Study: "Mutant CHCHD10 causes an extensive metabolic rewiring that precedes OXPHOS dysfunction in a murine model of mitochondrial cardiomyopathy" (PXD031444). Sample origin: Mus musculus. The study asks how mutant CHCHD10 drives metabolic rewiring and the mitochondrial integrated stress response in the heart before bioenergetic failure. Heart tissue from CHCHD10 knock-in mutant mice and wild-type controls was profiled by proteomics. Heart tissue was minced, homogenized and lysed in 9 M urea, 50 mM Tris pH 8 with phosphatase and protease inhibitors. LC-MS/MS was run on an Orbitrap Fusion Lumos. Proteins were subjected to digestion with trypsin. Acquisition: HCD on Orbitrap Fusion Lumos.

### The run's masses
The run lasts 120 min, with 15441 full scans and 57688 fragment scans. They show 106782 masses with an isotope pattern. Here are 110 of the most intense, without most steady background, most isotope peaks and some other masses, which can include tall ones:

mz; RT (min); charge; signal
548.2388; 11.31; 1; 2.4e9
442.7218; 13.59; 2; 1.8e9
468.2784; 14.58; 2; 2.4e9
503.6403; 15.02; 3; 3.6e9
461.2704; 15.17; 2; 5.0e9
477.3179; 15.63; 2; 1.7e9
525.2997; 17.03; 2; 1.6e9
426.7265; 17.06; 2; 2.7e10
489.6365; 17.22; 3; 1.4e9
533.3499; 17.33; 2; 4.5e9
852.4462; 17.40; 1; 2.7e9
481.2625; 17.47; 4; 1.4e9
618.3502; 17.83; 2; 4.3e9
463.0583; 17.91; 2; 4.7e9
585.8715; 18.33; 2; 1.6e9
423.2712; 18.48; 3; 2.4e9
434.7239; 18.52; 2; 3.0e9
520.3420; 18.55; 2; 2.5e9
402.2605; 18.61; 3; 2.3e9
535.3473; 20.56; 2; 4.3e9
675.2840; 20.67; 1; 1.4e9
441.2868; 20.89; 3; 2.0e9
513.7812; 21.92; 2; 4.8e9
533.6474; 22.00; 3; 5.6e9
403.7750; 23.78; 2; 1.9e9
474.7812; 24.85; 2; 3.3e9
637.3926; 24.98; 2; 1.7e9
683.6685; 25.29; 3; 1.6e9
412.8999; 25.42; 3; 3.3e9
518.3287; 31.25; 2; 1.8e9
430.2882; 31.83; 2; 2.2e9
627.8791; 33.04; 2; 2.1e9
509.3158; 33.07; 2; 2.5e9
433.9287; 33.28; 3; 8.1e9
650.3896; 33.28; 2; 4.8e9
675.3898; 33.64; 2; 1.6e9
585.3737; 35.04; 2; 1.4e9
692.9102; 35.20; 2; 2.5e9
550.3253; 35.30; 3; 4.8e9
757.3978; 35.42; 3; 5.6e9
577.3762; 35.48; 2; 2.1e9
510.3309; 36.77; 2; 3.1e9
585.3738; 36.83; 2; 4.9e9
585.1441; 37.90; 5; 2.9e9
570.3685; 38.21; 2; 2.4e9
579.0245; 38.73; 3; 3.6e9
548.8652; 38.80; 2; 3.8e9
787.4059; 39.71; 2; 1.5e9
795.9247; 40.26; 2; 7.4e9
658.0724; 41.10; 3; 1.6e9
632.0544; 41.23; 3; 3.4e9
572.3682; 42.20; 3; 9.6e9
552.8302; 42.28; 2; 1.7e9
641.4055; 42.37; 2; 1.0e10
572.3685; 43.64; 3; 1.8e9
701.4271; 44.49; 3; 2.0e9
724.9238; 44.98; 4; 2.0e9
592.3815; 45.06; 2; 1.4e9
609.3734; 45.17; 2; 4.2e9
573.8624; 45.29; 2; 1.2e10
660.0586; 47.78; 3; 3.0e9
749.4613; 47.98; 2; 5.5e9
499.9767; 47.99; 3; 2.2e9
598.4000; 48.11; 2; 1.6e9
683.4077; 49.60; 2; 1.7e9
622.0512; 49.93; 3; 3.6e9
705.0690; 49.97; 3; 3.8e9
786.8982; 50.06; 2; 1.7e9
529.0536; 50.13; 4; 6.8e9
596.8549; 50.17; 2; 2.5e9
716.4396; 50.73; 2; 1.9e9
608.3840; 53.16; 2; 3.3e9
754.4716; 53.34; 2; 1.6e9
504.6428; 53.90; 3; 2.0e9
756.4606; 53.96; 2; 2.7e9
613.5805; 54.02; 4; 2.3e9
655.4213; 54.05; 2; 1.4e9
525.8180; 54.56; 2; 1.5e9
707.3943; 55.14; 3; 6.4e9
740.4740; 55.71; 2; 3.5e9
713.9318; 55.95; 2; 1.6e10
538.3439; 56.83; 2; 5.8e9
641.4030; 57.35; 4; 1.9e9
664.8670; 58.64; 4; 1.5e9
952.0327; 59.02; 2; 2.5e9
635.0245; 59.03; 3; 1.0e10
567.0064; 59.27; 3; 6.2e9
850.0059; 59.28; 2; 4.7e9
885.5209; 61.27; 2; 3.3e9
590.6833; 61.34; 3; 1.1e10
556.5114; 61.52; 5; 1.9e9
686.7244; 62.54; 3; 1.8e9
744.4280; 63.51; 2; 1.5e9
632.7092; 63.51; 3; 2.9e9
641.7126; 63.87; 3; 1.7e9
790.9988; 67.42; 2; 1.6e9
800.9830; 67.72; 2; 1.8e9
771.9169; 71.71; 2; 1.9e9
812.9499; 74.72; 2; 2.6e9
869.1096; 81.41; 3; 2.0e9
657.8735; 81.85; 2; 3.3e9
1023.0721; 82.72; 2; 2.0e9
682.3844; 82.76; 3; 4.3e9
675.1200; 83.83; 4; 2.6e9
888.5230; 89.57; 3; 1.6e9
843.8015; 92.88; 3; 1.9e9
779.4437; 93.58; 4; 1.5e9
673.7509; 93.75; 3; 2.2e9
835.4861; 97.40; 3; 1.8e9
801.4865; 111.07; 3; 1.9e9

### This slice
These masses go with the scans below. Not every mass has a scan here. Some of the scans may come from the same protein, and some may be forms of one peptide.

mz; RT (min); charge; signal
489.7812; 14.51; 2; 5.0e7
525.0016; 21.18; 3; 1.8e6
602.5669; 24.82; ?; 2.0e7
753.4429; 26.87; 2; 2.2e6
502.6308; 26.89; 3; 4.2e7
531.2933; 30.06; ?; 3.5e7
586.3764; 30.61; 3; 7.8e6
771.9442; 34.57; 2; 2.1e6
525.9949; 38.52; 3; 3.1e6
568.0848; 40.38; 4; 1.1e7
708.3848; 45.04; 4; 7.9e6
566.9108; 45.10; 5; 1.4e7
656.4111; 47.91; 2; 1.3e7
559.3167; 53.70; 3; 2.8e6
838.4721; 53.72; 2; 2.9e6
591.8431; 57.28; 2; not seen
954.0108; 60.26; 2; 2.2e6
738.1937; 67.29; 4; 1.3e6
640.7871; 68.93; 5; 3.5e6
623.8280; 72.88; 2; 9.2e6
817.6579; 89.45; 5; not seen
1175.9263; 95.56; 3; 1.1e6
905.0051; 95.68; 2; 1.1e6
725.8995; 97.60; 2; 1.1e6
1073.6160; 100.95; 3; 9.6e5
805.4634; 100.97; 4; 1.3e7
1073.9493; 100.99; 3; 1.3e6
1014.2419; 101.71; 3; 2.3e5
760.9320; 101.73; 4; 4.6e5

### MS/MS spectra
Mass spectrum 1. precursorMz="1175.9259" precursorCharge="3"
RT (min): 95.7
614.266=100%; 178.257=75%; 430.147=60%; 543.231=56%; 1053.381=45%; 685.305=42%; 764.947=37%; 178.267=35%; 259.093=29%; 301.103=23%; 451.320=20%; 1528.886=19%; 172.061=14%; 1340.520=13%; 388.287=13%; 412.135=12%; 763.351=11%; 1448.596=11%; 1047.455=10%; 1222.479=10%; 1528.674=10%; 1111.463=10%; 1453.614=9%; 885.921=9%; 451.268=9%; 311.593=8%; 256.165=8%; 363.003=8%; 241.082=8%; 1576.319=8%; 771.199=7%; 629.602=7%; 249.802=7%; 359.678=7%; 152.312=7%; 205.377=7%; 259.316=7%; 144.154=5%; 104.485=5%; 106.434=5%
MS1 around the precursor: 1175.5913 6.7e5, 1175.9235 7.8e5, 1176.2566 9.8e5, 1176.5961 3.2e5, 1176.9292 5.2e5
Top hit: unidentified

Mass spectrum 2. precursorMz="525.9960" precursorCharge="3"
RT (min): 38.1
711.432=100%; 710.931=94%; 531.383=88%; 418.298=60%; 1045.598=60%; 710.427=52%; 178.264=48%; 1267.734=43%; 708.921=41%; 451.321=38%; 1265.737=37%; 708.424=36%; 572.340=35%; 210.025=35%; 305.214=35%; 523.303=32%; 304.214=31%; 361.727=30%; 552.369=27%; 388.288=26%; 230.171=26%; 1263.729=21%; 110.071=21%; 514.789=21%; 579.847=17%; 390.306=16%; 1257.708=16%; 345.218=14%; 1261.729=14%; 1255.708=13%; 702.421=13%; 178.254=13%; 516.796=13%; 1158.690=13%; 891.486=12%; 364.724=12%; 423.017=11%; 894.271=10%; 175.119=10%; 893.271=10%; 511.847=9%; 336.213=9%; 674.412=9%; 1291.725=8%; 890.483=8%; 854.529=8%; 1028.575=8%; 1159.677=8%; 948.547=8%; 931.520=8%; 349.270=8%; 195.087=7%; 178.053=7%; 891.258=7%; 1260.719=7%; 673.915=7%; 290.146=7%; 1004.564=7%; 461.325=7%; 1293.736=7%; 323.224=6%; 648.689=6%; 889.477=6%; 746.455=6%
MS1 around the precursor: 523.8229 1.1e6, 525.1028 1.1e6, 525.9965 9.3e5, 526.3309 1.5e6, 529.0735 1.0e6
Top hit: [TMTpro]-ILPPEDRK[TMTpro]
Certainty: high, 99%
Other candidates: none in contention
What each peak is: 304.214 (y2 2+), 305.214 (intact tag), 361.727 (y3 2+), 390.306 (a1), 418.298 (b1), 451.321 (y1), 514.789 (y6-NH3 2+), 523.303 (y6 2+), 531.383 (b2), 579.847 (y7 2+), 854.529 (b5), 931.520 (y5-NH3), 948.547 (y5), 1028.575 (y6-NH3), 1045.598 (y6), 1158.690 (y7)

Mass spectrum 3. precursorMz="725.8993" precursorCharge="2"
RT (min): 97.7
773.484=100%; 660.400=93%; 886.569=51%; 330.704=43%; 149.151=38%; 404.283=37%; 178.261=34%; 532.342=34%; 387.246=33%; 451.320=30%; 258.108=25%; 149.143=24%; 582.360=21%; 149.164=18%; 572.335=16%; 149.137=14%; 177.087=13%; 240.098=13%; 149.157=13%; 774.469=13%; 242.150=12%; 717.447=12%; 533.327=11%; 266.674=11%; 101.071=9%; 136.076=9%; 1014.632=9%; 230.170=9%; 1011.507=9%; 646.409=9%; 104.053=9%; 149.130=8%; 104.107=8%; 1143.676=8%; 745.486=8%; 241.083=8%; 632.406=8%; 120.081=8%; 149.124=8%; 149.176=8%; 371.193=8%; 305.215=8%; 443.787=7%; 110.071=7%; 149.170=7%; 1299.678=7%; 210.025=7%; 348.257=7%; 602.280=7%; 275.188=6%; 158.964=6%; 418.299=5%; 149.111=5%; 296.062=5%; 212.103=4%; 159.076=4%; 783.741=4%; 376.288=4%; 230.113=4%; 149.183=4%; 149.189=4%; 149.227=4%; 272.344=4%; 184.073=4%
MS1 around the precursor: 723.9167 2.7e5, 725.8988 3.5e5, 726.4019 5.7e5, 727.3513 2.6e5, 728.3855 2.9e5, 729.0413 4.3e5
Top hit: [TMTpro]-VQQLLQEMSA
Certainty: high, 99%
Other candidates: none in contention
What each peak is: 101.071 (immonium Q), 104.053 (immonium M), 159.076 (y2-H2O), 177.087 (y2), 305.215 (intact tag), 371.193 (int LQE), 376.288 (a1), 404.283 (b1), 532.342 (b2), 632.406 (a3), 660.400 (b3), 745.486 (a4), 773.484 (b4), 886.569 (b5), 1014.632 (b6), 1143.676 (b7)

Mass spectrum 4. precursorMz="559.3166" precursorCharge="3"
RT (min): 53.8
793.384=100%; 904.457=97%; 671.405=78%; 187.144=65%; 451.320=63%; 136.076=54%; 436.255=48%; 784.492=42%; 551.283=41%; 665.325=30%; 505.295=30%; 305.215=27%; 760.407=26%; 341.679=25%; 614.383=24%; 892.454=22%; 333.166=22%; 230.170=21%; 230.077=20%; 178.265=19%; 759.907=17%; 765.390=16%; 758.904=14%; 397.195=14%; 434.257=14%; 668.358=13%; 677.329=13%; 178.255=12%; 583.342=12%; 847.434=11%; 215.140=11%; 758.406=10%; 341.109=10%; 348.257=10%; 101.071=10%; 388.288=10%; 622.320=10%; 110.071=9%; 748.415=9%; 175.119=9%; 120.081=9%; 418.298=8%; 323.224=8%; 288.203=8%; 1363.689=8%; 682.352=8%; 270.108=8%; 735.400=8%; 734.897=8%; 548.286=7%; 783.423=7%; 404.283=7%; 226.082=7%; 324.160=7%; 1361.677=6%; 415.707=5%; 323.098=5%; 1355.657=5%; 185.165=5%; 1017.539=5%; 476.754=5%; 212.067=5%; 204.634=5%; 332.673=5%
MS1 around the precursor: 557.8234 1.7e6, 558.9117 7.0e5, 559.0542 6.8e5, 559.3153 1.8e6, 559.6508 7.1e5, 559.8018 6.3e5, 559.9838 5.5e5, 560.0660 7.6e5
Top hit: [TMTpro]-MDNQVLGYK[TMTpro]
Certainty: high, 99%
Other candidates: none in contention
What each peak is: 101.071 (immonium Q), 136.076 (immonium Y), 230.077 (int DN), 305.215 (intact tag), 436.255 (b1), 451.320 (y1), 551.283 (b2), 614.383 (y2), 665.325 (b3), 671.405 (y3), 765.390 (a4), 784.492 (y4), 793.384 (b4), 892.454 (b5)

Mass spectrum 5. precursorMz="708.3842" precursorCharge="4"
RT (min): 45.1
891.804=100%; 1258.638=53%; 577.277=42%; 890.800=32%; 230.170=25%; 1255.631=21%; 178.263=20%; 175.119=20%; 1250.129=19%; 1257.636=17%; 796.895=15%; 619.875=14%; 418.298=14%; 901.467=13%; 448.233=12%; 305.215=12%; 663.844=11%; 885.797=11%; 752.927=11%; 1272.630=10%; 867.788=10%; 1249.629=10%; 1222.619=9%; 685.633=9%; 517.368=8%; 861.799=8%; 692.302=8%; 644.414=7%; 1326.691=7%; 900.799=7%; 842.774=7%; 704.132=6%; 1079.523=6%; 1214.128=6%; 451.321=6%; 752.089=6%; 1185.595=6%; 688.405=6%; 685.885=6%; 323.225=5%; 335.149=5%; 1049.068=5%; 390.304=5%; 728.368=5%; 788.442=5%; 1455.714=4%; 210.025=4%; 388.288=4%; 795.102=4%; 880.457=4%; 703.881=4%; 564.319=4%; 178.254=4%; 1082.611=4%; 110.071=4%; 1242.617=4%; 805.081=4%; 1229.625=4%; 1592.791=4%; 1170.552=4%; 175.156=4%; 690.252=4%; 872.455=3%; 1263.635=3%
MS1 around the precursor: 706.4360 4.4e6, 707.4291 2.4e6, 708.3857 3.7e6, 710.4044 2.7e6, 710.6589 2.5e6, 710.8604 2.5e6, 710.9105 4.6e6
Top hit: [TMTpro]-LVC[Carbamidomethyl]K[TMTpro]EHEAMK[TMTpro]DELC[Carbamidomethyl]R
Certainty: high, 99%
Other candidates: none in contention
What each peak is: 110.071 (immonium H), 175.119 (y1), 305.215 (intact tag), 335.149 (y2), 390.304 (a1), 418.298 (b1), 448.233 (y3), 517.368 (b2), 577.277 (y4), 619.875 (b5 2+), 663.844 (y8 2+), 688.405 (b6 2+), 692.302 (y5), 703.881 (parent-H2O 4+), 704.132 (parent-NH3 4+), 728.368 (y9 2+), 752.089 (b11 3+), 752.927 (b7 2+), 788.442 (b8 2+), 795.102 (b12 3+), 796.895 (y10 2+), 805.081 (y14 3+), 1326.691 (y8), 1455.714 (y9), 1592.791 (y10)

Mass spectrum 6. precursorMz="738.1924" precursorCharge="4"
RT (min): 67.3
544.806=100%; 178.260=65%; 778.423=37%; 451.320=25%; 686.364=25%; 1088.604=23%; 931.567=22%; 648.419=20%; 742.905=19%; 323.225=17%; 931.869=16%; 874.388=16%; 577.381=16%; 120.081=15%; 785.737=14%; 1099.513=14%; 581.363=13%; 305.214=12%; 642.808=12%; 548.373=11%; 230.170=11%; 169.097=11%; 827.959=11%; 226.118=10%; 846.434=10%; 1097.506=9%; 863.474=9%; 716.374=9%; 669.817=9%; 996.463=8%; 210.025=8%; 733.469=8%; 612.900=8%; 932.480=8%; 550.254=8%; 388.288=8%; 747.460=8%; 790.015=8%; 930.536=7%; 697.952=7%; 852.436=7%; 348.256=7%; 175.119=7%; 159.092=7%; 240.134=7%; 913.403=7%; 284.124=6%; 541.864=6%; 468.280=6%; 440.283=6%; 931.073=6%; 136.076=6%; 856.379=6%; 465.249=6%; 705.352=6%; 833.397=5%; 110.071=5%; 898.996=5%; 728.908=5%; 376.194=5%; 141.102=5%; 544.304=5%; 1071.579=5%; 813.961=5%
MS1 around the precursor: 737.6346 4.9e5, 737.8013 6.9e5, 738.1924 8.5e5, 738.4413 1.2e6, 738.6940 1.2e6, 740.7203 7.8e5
Top hit: [TMTpro]-LRDGNLDPGELAVAAAAQK[TMTpro]K[TMTpro]
Certainty: fairly high, 90%
Other candidates: none in contention
What each peak is: 284.124 (int PGE), 305.214 (intact tag), 451.320 (y1), 541.864 (y4 2+), 544.806 (b7 2+), 577.381 (y5 2+), 612.900 (y6 2+), 648.419 (y7 2+), 686.364 (b10 2+), 697.952 (y8 2+), 733.469 (y9 2+), 742.905 (b11 2+), 778.423 (b12 2+), 790.015 (y10 2+), 827.959 (b13 2+), 863.474 (b14 2+), 898.996 (b15 2+), 931.567 (y13 2+), 1071.579 (b7-NH3), 1088.604 (b7)

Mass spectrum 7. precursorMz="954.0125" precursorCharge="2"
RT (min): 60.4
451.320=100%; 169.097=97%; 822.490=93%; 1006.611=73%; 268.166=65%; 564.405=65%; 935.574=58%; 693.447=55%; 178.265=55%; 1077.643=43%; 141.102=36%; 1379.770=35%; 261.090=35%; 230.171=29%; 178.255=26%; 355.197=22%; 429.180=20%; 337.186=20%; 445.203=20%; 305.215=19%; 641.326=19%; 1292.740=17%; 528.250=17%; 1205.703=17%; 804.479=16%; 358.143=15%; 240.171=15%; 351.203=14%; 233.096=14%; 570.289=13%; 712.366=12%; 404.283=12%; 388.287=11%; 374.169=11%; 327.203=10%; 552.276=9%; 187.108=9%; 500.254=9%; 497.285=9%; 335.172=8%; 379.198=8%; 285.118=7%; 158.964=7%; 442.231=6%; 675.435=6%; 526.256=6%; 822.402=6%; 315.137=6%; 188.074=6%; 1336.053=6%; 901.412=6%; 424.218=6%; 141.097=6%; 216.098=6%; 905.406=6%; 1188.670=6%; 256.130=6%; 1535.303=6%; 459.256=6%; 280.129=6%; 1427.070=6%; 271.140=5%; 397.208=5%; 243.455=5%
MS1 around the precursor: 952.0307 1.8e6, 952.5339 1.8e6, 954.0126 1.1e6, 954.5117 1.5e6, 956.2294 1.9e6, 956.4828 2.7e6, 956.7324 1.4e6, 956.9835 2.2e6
Top hit: unassigned

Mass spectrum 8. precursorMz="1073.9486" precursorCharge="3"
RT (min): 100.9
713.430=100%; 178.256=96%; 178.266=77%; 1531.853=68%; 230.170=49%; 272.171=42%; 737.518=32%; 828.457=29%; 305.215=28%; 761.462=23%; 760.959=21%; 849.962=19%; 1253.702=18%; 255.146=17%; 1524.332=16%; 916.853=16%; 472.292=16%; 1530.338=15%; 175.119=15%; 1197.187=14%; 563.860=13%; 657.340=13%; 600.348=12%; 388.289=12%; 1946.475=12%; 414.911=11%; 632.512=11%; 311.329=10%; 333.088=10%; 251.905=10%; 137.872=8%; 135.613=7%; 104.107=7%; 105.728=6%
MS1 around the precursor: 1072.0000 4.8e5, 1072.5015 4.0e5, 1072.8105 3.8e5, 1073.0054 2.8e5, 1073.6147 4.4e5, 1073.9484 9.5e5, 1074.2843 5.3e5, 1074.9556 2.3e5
Top hit: [TMTpro]-K[TMTpro]LFEAEEQDLFK[TMTpro]DIQSLPR via the M+1 peak
Certainty: high, 99%
Other candidates: none in contention
What each peak is: 175.119 (y1), 255.146 (y2-NH3), 272.171 (y2), 305.215 (intact tag), 472.292 (y4), 563.860 (b4 2+), 600.348 (y5), 713.430 (y6), 737.518 (b1), 760.959 (y10 2+), 761.462 (y10 2+ iso1), 828.457 (y7), 849.962 (b9 2+), 1253.702 (b13 2+)

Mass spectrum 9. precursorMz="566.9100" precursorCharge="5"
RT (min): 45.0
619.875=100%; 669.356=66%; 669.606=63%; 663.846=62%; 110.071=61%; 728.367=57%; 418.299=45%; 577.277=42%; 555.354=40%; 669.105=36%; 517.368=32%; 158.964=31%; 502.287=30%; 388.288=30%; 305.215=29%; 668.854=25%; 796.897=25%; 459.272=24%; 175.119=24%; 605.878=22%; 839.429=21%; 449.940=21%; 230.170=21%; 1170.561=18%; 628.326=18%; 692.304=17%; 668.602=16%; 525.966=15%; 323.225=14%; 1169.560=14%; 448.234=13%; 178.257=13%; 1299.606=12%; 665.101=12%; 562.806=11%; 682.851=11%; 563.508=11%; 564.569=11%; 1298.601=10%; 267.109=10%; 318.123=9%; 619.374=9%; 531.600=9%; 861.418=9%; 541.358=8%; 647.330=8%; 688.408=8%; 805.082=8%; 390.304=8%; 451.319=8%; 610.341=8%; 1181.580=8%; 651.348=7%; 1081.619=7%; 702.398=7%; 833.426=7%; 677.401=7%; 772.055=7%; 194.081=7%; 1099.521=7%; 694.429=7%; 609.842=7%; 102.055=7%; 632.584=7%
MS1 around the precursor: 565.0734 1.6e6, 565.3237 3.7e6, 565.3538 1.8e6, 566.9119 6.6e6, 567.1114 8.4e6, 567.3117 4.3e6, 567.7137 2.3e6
Same neutral mass as scan 5, at another charge and at about the same time. The peaks in common include that scan's y1, y3, y4, y5, y8 2+, y9 2+, y10 2+ and y14 3+.
Top hit: [TMTpro]-LVC[Carbamidomethyl]K[TMTpro]EHEAMK[TMTpro]DELC[Carbamidomethyl]R
Certainty: high, 99%
Other candidates: none in contention
What each peak is: 102.055 (immonium E), 110.071 (immonium H), 175.119 (y1), 267.109 (int EH), 305.215 (intact tag), 318.123 (y2-NH3), 390.304 (a1), 418.299 (b1), 448.234 (y3), 459.272 (b6 3+), 502.287 (b7 3+), 517.368 (b2), 525.966 (b8 3+), 531.600 (y10 3+), 555.354 (b4 2+), 562.806 (y6 2+), 563.508 (parent-NH3 5+), 577.277 (y4), 619.875 (b5 2+), 628.326 (y7 2+), 663.846 (y8 2+), 677.401 (b3), 688.408 (b6 2+), 692.304 (y5), 728.367 (y9 2+), 772.055 (y13 3+), 796.897 (y10 2+), 805.082 (y14 3+), 861.418 (y11 2+)

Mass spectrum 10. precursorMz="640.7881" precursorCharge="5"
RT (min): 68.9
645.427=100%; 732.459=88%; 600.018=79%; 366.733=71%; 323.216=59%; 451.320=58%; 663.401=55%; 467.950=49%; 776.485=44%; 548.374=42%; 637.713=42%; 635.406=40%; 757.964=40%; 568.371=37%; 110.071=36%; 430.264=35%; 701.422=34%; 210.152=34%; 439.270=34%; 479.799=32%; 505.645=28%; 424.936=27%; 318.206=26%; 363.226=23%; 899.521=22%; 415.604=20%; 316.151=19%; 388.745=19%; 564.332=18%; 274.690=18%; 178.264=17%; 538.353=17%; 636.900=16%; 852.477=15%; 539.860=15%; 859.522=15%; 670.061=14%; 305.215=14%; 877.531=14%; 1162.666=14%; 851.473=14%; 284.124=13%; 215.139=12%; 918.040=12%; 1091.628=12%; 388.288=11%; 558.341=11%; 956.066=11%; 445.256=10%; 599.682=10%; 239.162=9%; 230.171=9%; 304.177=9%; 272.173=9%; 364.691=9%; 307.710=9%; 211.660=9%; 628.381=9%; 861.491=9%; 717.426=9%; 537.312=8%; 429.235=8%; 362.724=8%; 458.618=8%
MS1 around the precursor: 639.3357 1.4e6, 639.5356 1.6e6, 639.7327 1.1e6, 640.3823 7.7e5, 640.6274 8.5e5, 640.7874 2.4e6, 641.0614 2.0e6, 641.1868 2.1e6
Top hit: [TMTpro]-VK[TMTpro]LEGHELPADLPPHLIPPSK[TMTpro]
Certainty: high, 99%
Other candidates: none in contention
What each peak is: 110.071 (immonium H), 284.124 (int PAD), 305.215 (intact tag), 318.206 (y3 2+), 366.733 (y4 2+), 424.936 (b6 3+), 445.256 (int LPPH), 451.320 (y1), 467.950 (b7 3+), 505.645 (b8 3+), 538.353 (y2), 539.860 (b4 2+), 558.341 (int PPHLI), 568.371 (b5 2+), 600.018 (b11 3+), 628.381 (b6-NH3 2+), 635.406 (y3), 636.900 (b6 2+), 637.713 (b12 3+), 670.061 (b13 3+), 701.422 (b7 2+), 732.459 (y4), 757.964 (b8 2+), 899.521 (b11 2+), 956.066 (b12 2+)

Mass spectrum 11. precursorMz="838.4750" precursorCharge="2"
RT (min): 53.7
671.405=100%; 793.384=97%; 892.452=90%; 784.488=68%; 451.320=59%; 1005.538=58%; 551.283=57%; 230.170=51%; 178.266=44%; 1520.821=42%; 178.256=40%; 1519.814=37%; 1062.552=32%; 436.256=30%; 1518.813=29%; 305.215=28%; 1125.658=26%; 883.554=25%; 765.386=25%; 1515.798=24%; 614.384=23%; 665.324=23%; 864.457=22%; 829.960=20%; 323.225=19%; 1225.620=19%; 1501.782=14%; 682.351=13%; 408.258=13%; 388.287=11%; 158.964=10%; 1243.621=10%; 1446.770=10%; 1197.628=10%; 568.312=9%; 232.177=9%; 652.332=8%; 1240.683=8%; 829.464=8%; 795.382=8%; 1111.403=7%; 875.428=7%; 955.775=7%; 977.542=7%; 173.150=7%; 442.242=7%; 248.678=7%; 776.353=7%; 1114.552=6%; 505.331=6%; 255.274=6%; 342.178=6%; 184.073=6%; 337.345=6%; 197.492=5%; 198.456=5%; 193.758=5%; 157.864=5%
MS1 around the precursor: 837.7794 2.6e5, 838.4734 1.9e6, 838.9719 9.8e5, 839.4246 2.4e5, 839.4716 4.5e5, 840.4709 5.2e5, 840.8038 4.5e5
Same neutral mass as scan 4, in a different charge state and at about the same time. Recurring here: that scan's b2, b3, b4, b5, y1, y2, y3 and y4.
Top hit: [TMTpro]-MDNQVLGYK[TMTpro]
Certainty: high, 99%
Other candidates: none in contention
What each peak is: 305.215 (intact tag), 342.178 (int NQV), 408.258 (a1), 436.256 (b1), 451.320 (y1), 551.283 (b2), 614.384 (y2), 665.324 (b3), 671.405 (y3), 765.386 (a4), 776.353 (b4-NH3), 784.488 (y4), 793.384 (b4), 829.464 (parent-H2O 2+), 829.960 (parent-NH3 2+), 864.457 (a5), 875.428 (b5-NH3), 883.554 (y5), 892.452 (b5), 977.542 (a6), 1005.538 (b6), 1062.552 (b7), 1125.658 (y7), 1197.628 (a8), 1225.620 (b8), 1240.683 (y8)

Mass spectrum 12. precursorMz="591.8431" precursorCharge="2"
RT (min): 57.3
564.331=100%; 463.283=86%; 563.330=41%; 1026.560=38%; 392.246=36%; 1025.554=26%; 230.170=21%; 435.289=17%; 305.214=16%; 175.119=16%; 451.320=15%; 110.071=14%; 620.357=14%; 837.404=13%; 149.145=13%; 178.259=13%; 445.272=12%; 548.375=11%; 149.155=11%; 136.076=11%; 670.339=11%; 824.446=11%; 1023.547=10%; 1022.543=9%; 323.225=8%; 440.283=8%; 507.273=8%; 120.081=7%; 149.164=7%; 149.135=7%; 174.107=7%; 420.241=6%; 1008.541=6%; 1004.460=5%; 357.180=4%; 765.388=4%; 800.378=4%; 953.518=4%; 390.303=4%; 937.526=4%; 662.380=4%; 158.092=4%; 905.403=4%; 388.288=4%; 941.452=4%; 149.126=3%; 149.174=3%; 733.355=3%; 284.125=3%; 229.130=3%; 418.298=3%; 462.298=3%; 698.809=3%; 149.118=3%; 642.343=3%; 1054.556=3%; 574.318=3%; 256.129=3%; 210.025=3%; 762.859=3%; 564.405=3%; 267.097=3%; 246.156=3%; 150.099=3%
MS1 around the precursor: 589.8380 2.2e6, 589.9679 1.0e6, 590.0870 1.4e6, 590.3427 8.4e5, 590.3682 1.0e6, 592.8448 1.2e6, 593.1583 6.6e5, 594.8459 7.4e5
Top hit: [TMTpro]-ISDFGLAR
Certainty: high, 98%
Other candidates: none in contention
What each peak is: 120.081 (immonium F), 158.092 (y1-NH3), 175.119 (y1), 229.130 (y2-NH3), 246.156 (y2), 305.214 (intact tag), 390.303 (a1), 418.298 (b1), 563.330 (y5), 620.357 (b3), 765.388 (y7), 824.446 (b5), 937.526 (b6)

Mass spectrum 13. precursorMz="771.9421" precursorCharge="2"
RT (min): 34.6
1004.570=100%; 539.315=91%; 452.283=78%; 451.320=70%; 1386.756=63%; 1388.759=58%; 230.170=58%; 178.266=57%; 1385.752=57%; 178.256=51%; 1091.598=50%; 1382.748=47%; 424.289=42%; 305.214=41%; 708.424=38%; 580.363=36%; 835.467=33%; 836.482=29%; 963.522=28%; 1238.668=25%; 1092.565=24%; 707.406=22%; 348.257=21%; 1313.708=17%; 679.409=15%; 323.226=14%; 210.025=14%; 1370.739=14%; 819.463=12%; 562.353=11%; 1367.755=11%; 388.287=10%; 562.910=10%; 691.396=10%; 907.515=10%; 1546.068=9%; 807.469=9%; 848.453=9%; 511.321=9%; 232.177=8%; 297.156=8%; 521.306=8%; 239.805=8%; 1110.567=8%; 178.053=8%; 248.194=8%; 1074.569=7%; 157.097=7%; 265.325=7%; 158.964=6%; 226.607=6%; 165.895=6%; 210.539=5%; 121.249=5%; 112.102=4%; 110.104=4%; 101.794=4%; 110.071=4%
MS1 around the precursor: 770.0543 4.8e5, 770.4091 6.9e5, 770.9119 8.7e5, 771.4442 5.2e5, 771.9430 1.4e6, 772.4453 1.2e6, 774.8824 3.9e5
Top hit: [TMTpro]-FSPAQQEK[TMTpro]
Certainty: high, 99%
Other candidates: none in contention
What each peak is: 297.156 (int PAQ), 305.214 (intact tag), 424.289 (a1), 451.320 (y1), 452.283 (b1), 511.321 (a2), 521.306 (b2-H2O), 539.315 (b2), 562.353 (y2-H2O), 580.363 (y2), 679.409 (a4), 691.396 (y3-NH3), 707.406 (b4), 708.424 (y3), 807.469 (a5), 835.467 (b5), 836.482 (y4), 907.515 (y5), 963.522 (b6), 1004.570 (y6), 1091.598 (y7), 1092.565 (b7)

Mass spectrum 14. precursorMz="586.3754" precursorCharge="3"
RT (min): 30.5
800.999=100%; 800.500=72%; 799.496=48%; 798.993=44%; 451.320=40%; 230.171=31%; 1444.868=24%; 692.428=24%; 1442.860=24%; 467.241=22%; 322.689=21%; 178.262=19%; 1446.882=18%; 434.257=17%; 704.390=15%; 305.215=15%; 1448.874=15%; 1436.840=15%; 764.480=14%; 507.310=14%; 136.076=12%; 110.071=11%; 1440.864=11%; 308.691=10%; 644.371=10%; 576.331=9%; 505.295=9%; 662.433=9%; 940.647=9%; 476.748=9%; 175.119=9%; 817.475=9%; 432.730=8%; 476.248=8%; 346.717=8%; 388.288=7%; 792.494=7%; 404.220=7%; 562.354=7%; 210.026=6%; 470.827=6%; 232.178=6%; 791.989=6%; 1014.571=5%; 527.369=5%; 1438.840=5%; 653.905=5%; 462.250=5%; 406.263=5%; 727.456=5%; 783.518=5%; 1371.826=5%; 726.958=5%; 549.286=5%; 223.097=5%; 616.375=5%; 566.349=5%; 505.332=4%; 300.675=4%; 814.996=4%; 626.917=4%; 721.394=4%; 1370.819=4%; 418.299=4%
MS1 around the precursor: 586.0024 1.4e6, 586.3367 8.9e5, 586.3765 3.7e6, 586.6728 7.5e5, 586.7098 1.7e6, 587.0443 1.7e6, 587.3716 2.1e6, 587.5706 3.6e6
Top hit: [TMTpro]-EAAQLGK[TMTpro]K[TMTpro]
Certainty: high, 99%
Other candidates: none in contention
What each peak is: 305.215 (intact tag), 406.263 (a1), 434.257 (b1), 451.320 (y1), 470.827 (y3 2+), 505.295 (b2), 527.369 (y4 2+), 576.331 (b3), 626.917 (y6 2+), 653.905 (b7 2+), 662.433 (y7 2+), 704.390 (b4), 817.475 (b5), 940.647 (y3)

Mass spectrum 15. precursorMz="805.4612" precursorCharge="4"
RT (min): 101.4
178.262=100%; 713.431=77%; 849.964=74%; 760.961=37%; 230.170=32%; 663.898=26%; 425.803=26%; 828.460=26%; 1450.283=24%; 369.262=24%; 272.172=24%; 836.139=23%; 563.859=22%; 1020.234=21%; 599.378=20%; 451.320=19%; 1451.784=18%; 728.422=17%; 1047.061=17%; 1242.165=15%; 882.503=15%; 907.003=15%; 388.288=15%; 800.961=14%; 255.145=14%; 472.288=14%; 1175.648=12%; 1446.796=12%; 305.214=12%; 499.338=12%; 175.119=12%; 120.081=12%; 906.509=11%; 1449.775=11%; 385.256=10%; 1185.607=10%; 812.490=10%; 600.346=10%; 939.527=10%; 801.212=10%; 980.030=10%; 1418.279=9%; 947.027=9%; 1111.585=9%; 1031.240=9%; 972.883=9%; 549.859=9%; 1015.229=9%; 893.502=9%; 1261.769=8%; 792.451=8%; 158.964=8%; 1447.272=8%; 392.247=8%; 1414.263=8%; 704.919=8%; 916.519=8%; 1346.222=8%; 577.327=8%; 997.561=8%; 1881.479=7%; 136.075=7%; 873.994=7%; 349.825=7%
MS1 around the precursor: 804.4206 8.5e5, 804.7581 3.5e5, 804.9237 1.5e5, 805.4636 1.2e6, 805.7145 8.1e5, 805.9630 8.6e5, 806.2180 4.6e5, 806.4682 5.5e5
Top hit: [TMTpro]-K[TMTpro]LFEAEEQDLFK[TMTpro]DIQSLPR
Certainty: high, 99%
Other candidates: none in contention
What each peak is: 120.081 (immonium F), 175.119 (y1), 255.145 (y2-NH3), 272.172 (y2), 305.214 (intact tag), 369.262 (b1 2+), 385.256 (y3), 425.803 (b2 2+), 472.288 (y4), 499.338 (b3 2+), 563.859 (b4 2+), 599.378 (b5 2+), 600.346 (y5), 663.898 (b6 2+), 713.431 (y6), 728.422 (b7 2+), 760.961 (y10 2+), 792.451 (b8 2+), 800.961 (parent-H2O 4+), 801.212 (parent-NH3 4+), 828.460 (y7), 836.139 (b13 3+), 849.964 (b9 2+), 873.994 (y12-NH3 2+), 882.503 (y12 2+), 906.509 (b10 2+), 907.003 (b10 2+ iso1), 916.519 (b15 3+), 947.027 (y13 2+), 980.030 (b11 2+), 1047.061 (y15 2+), 1111.585 (y16 2+)

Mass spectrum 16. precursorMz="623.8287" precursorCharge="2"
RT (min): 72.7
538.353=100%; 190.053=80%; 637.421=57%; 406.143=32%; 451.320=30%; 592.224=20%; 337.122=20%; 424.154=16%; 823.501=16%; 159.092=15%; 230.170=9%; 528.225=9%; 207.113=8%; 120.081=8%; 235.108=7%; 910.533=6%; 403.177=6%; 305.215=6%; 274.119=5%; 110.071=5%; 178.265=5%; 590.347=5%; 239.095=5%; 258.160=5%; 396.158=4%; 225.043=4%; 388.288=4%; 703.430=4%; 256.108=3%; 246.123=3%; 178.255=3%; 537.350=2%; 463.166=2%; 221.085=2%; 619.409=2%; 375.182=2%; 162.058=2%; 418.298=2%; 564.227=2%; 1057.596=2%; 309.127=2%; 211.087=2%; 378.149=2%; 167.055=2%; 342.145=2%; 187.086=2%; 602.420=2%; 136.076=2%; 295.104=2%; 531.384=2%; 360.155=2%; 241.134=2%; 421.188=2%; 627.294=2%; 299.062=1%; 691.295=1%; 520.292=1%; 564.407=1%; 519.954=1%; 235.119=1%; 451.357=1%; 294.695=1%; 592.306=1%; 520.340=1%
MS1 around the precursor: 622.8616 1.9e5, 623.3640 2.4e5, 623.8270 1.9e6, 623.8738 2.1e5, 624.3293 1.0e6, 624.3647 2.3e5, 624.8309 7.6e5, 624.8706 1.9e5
Top hit: [Acetyl]-M[Oxidation]FSWVSK[TMTpro]
Certainty: high, 99%
Other candidates: none in contention
What each peak is: 120.081 (immonium F), 159.092 (immonium W), 162.058 (a1), 190.053 (b1), 207.113 (int FS-CO), 235.108 (int FS), 246.123 (int SW-CO), 256.108 (int SW-H2O), 274.119 (int SW), 305.215 (intact tag), 309.127 (a2), 337.122 (b2), 360.155 (b3-CH4SO), 396.158 (a3), 403.177 (int FSW-H2O), 406.143 (b3-H2O), 421.188 (int FSW), 424.154 (b3), 451.320 (y1), 520.340 (y2-H2O), 538.353 (y2), 592.224 (b4-H2O), 619.409 (y3-H2O), 637.421 (y3), 691.295 (b5-H2O), 823.501 (y4), 910.533 (y5), 1057.596 (y6)

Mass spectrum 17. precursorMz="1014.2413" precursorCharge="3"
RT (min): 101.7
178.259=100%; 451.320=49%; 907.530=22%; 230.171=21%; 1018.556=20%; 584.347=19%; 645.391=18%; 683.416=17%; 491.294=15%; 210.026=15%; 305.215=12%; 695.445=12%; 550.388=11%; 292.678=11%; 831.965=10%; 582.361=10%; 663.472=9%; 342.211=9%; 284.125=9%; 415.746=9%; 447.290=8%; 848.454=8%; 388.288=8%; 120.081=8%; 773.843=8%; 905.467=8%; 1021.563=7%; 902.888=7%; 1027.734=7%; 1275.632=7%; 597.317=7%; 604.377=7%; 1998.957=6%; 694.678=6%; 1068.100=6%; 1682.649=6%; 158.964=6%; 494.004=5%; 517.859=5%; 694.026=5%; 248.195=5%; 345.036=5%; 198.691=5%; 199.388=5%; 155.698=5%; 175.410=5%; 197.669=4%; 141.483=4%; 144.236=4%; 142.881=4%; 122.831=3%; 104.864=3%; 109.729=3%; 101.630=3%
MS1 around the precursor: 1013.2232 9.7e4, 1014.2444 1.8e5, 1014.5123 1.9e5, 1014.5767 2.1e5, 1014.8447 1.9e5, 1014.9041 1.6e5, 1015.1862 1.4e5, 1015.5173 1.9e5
Top hit: [TMTpro]-WIEDGIPK[TMTpro]DPFLNPDLMK[TMTpro]
Certainty: high, 99%
Other candidates: none in contention
What each peak is: 120.081 (immonium F), 305.215 (intact tag), 451.320 (y1), 491.294 (b1), 582.361 (y2), 604.377 (b2), 645.391 (int PK[TMTpro]D), 695.445 (y3), 831.965 (b9 2+), 848.454 (b4), 905.467 (b5), 907.530 (y5), 1018.556 (b6), 1021.563 (y6)

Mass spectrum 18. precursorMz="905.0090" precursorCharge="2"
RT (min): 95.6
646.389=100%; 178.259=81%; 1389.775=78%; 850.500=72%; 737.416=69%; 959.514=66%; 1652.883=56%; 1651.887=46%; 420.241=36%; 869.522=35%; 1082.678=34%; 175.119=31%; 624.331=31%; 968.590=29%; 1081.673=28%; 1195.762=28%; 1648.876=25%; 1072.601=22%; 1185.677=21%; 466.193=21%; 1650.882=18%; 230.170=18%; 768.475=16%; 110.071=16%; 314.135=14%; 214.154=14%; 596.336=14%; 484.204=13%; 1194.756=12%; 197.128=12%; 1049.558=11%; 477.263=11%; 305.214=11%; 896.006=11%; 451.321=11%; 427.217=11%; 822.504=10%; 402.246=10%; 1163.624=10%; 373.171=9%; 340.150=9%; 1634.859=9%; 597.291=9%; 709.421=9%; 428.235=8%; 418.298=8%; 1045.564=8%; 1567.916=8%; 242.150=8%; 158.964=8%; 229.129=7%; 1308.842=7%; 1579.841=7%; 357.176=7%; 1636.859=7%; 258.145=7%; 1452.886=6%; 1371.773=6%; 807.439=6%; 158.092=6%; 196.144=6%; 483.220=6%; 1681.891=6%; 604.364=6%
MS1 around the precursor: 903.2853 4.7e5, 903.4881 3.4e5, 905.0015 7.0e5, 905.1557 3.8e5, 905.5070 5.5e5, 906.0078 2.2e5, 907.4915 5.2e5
Top hit: [TMTpro]-DGFLLPTDLSSLAR
Certainty: high, 99%
Other candidates: none in contention
What each peak is: 158.092 (y1-NH3), 175.119 (y1), 229.129 (y2-NH3), 305.214 (intact tag), 314.135 (int PTD), 420.241 (b1), 427.217 (int LPTD), 477.263 (b2), 596.336 (a3), 624.331 (b3), 646.389 (y6), 709.421 (a4), 737.416 (b4), 822.504 (a5), 850.500 (b5), 896.006 (parent-H2O 2+), 959.514 (y9), 1072.601 (y10), 1163.624 (b8), 1185.677 (y11), 1371.773 (y13-H2O), 1389.775 (y13)

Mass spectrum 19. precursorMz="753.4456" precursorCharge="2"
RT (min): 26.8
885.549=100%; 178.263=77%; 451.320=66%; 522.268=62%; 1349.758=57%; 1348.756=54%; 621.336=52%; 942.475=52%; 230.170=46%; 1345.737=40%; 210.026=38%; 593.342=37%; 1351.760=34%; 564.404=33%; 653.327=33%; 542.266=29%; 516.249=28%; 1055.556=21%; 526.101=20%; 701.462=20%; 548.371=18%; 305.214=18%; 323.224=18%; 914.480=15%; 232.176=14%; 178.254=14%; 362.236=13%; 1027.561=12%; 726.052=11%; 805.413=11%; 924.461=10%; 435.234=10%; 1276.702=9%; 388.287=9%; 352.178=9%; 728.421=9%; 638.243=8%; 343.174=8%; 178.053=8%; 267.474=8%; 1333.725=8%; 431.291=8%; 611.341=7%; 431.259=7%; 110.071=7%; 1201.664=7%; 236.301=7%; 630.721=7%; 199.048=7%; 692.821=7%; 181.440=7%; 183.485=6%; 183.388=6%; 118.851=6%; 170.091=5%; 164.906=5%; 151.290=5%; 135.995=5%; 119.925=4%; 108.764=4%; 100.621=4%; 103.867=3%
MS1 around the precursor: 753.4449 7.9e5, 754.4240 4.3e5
Top hit: [TMTpro]-GC[Carbamidomethyl]VPSHIK[TMTpro]
Certainty: high, 99%
Other candidates: none in contention
What each peak is: 110.071 (immonium H), 305.214 (intact tag), 362.236 (b1), 435.234 (int PSHI), 451.320 (y1), 522.268 (b2), 564.404 (y2), 593.342 (a3), 621.336 (b3), 701.462 (y3), 805.413 (b5), 885.549 (y5), 914.480 (a6), 924.461 (b6-H2O), 942.475 (b6), 1055.556 (b7)

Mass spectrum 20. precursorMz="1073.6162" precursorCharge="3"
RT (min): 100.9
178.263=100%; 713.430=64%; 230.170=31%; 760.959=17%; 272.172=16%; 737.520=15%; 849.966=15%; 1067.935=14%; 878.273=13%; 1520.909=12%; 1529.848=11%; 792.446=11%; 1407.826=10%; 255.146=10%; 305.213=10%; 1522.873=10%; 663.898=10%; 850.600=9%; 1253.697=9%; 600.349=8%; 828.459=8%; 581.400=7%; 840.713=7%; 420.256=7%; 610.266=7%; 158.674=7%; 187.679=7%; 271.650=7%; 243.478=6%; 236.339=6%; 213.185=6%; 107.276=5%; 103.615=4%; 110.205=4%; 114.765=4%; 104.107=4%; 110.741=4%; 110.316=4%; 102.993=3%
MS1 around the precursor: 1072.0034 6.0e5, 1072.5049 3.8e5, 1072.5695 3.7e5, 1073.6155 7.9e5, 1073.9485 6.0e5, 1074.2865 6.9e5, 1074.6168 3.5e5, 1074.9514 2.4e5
Same neutral mass as scan 15, in a different charge state and at about the same time. Shared peaks include that scan's b6 2+, b8 2+, b9 2+, y2, y5, y6, y7 and y10 2+.
Top hit: [TMTpro]-K[TMTpro]LFEAEEQDLFK[TMTpro]DIQSLPR
Certainty: high, 99%
Other candidates: none in contention
What each peak is: 255.146 (y2-NH3), 272.172 (y2), 305.213 (intact tag), 600.349 (y5), 663.898 (b6 2+), 713.430 (y6), 737.520 (b1), 760.959 (y10 2+), 792.446 (b8 2+), 828.459 (y7), 849.966 (b9 2+), 850.600 (b2), 1067.935 (parent-NH3 3+), 1253.697 (b13 2+), 1407.826 (y9), 1520.909 (y10), 1522.873 (b18 2+)

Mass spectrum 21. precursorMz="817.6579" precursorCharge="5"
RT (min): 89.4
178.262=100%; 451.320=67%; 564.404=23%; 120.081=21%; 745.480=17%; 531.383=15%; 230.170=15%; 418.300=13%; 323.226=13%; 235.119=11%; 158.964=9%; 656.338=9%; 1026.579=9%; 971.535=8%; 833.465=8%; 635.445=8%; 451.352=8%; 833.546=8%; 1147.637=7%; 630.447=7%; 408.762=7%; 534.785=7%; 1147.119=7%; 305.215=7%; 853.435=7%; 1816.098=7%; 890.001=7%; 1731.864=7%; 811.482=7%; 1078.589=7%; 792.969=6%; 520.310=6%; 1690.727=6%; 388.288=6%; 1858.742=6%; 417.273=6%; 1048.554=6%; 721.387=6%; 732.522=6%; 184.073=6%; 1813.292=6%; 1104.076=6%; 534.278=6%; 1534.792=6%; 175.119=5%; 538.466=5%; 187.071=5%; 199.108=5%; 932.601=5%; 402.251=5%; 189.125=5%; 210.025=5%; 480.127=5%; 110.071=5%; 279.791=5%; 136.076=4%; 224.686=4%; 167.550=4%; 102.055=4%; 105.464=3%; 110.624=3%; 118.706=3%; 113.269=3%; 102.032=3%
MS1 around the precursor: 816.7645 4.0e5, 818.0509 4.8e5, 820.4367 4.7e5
Top hit: [TMTpro]-IIVDAQEATSVPHIYAIGDVAEGRPELTPTAIK[TMTpro] via the M+1 peak
Certainty: fairly high, 90%
Other candidates: none in contention
What each peak is: 102.055 (immonium E), 110.071 (immonium H), 136.076 (immonium Y), 305.215 (intact tag), 408.762 (y5-NH3 2+), 417.273 (y5 2+), 418.300 (b1), 451.320 (y1), 531.383 (b2), 564.404 (y2), 630.447 (b3), 635.445 (y3), 745.480 (b4), 833.465 (b13 2+), 833.546 (y5), 890.001 (b14 2+), 971.535 (b15 2+)

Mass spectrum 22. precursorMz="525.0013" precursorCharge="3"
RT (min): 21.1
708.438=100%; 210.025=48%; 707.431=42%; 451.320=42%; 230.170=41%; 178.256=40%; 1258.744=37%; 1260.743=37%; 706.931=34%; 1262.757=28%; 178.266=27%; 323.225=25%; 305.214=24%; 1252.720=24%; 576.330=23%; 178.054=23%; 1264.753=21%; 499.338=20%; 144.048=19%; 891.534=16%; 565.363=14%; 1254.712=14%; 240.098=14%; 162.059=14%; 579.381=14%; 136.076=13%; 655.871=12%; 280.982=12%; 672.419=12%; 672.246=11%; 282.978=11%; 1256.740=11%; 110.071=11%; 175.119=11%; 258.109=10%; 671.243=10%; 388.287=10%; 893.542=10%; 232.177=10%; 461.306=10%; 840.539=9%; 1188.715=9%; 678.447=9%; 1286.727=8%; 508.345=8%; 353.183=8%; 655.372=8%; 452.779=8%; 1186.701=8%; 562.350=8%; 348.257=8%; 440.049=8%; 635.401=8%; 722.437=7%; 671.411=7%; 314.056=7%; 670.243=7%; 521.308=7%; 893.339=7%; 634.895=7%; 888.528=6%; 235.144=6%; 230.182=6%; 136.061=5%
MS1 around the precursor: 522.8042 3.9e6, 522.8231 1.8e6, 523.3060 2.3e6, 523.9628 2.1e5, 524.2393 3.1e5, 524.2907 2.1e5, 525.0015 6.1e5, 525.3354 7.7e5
Top hit: [TMTpro]-GVDK[TMTpro]GGK[TMTpro]
Certainty: medium, 80%
Other candidates: other (very low, 20%)
What each peak is: 305.214 (intact tag), 451.320 (y1), 461.306 (b2), 499.338 (y4 2+), 508.345 (y2), 565.363 (y3), 576.330 (b3)

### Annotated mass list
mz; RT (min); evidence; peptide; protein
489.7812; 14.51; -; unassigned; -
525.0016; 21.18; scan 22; [TMTpro]-GVDK[TMTpro]GGK[TMTpro] (uncertain); Txnrd2, if the peptide is right
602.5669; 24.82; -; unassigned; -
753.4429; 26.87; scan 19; [TMTpro]-GC[Carbamidomethyl]VPSHIK[TMTpro]; Txnrd2
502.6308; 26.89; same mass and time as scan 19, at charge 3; [TMTpro]-GC[Carbamidomethyl]VPSHIK[TMTpro]; Txnrd2
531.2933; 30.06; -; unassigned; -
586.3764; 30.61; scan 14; [TMTpro]-EAAQLGK[TMTpro]K[TMTpro]; Txnrd2
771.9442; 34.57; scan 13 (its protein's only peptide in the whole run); [TMTpro]-FSPAQQEK[TMTpro]; Gapvd1 (rests on one peptide)
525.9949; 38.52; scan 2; [TMTpro]-ILPPEDRK[TMTpro]; Ndufaf4
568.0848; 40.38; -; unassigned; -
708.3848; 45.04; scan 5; [TMTpro]-LVC[Carbamidomethyl]K[TMTpro]EHEAMK[TMTpro]DELC[Carbamidomethyl]R; Mfap5
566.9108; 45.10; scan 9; [TMTpro]-LVC[Carbamidomethyl]K[TMTpro]EHEAMK[TMTpro]DELC[Carbamidomethyl]R; Mfap5
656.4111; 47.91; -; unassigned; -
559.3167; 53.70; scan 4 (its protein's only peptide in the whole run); [TMTpro]-MDNQVLGYK[TMTpro]; Dmtn (rests on one peptide)
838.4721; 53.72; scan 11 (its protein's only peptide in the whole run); [TMTpro]-MDNQVLGYK[TMTpro]; Dmtn (rests on one peptide)
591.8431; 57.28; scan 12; [TMTpro]-ISDFGLAR; Irak4
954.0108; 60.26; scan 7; unassigned; -
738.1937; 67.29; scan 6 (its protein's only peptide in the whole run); [TMTpro]-LRDGNLDPGELAVAAAAQK[TMTpro]K[TMTpro]; Vars2 (rests on one peptide)
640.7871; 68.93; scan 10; [TMTpro]-VK[TMTpro]LEGHELPADLPPHLIPPSK[TMTpro]; Ehd1
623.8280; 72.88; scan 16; [Acetyl]-M[Oxidation]FSWVSK[TMTpro]; Ehd1
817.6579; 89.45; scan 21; [TMTpro]-IIVDAQEATSVPHIYAIGDVAEGRPELTPTAIK[TMTpro] via the M+1 peak; Txnrd2
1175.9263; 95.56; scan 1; unassigned; -
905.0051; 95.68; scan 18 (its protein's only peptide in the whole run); [TMTpro]-DGFLLPTDLSSLAR; Mif4gd (rests on one peptide)
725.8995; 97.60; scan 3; [TMTpro]-VQQLLQEMSA; Irak4
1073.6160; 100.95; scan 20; [TMTpro]-K[TMTpro]LFEAEEQDLFK[TMTpro]DIQSLPR; Ehd1
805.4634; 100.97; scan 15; [TMTpro]-K[TMTpro]LFEAEEQDLFK[TMTpro]DIQSLPR; Ehd1
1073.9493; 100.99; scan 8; [TMTpro]-K[TMTpro]LFEAEEQDLFK[TMTpro]DIQSLPR via the M+1 peak; Ehd1
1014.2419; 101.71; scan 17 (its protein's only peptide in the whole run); [TMTpro]-WIEDGIPK[TMTpro]DPFLNPDLMK[TMTpro]; Gng13 (rests on one peptide)
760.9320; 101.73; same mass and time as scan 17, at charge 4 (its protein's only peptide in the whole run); [TMTpro]-WIEDGIPK[TMTpro]DPFLNPDLMK[TMTpro]; Gng13 (rests on one peptide)

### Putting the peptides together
- Scans 3 and 12: 2 peptides of Interleukin-1 receptor-associated kinase 4 (Irak4, Q8R4K2). These scans cover residues 327-334 and 450-459 of its 459 residues.
- Scans 8, 10, 15, 16 and 20: 3 peptides of EH domain-containing protein 1 (Ehd1, Q9WVK4). These scans cover residues 1-7, 269-287 and 510-530 of its 534 residues.
- Scans 14, 19 and 21: 3 peptides of Thioredoxin reductase 2, mitochondrial (Txnrd2, Q9JLT4). These scans cover residues 57-64, 278-285 and 341-373 of its 524 residues. Scan 22 may belong here too.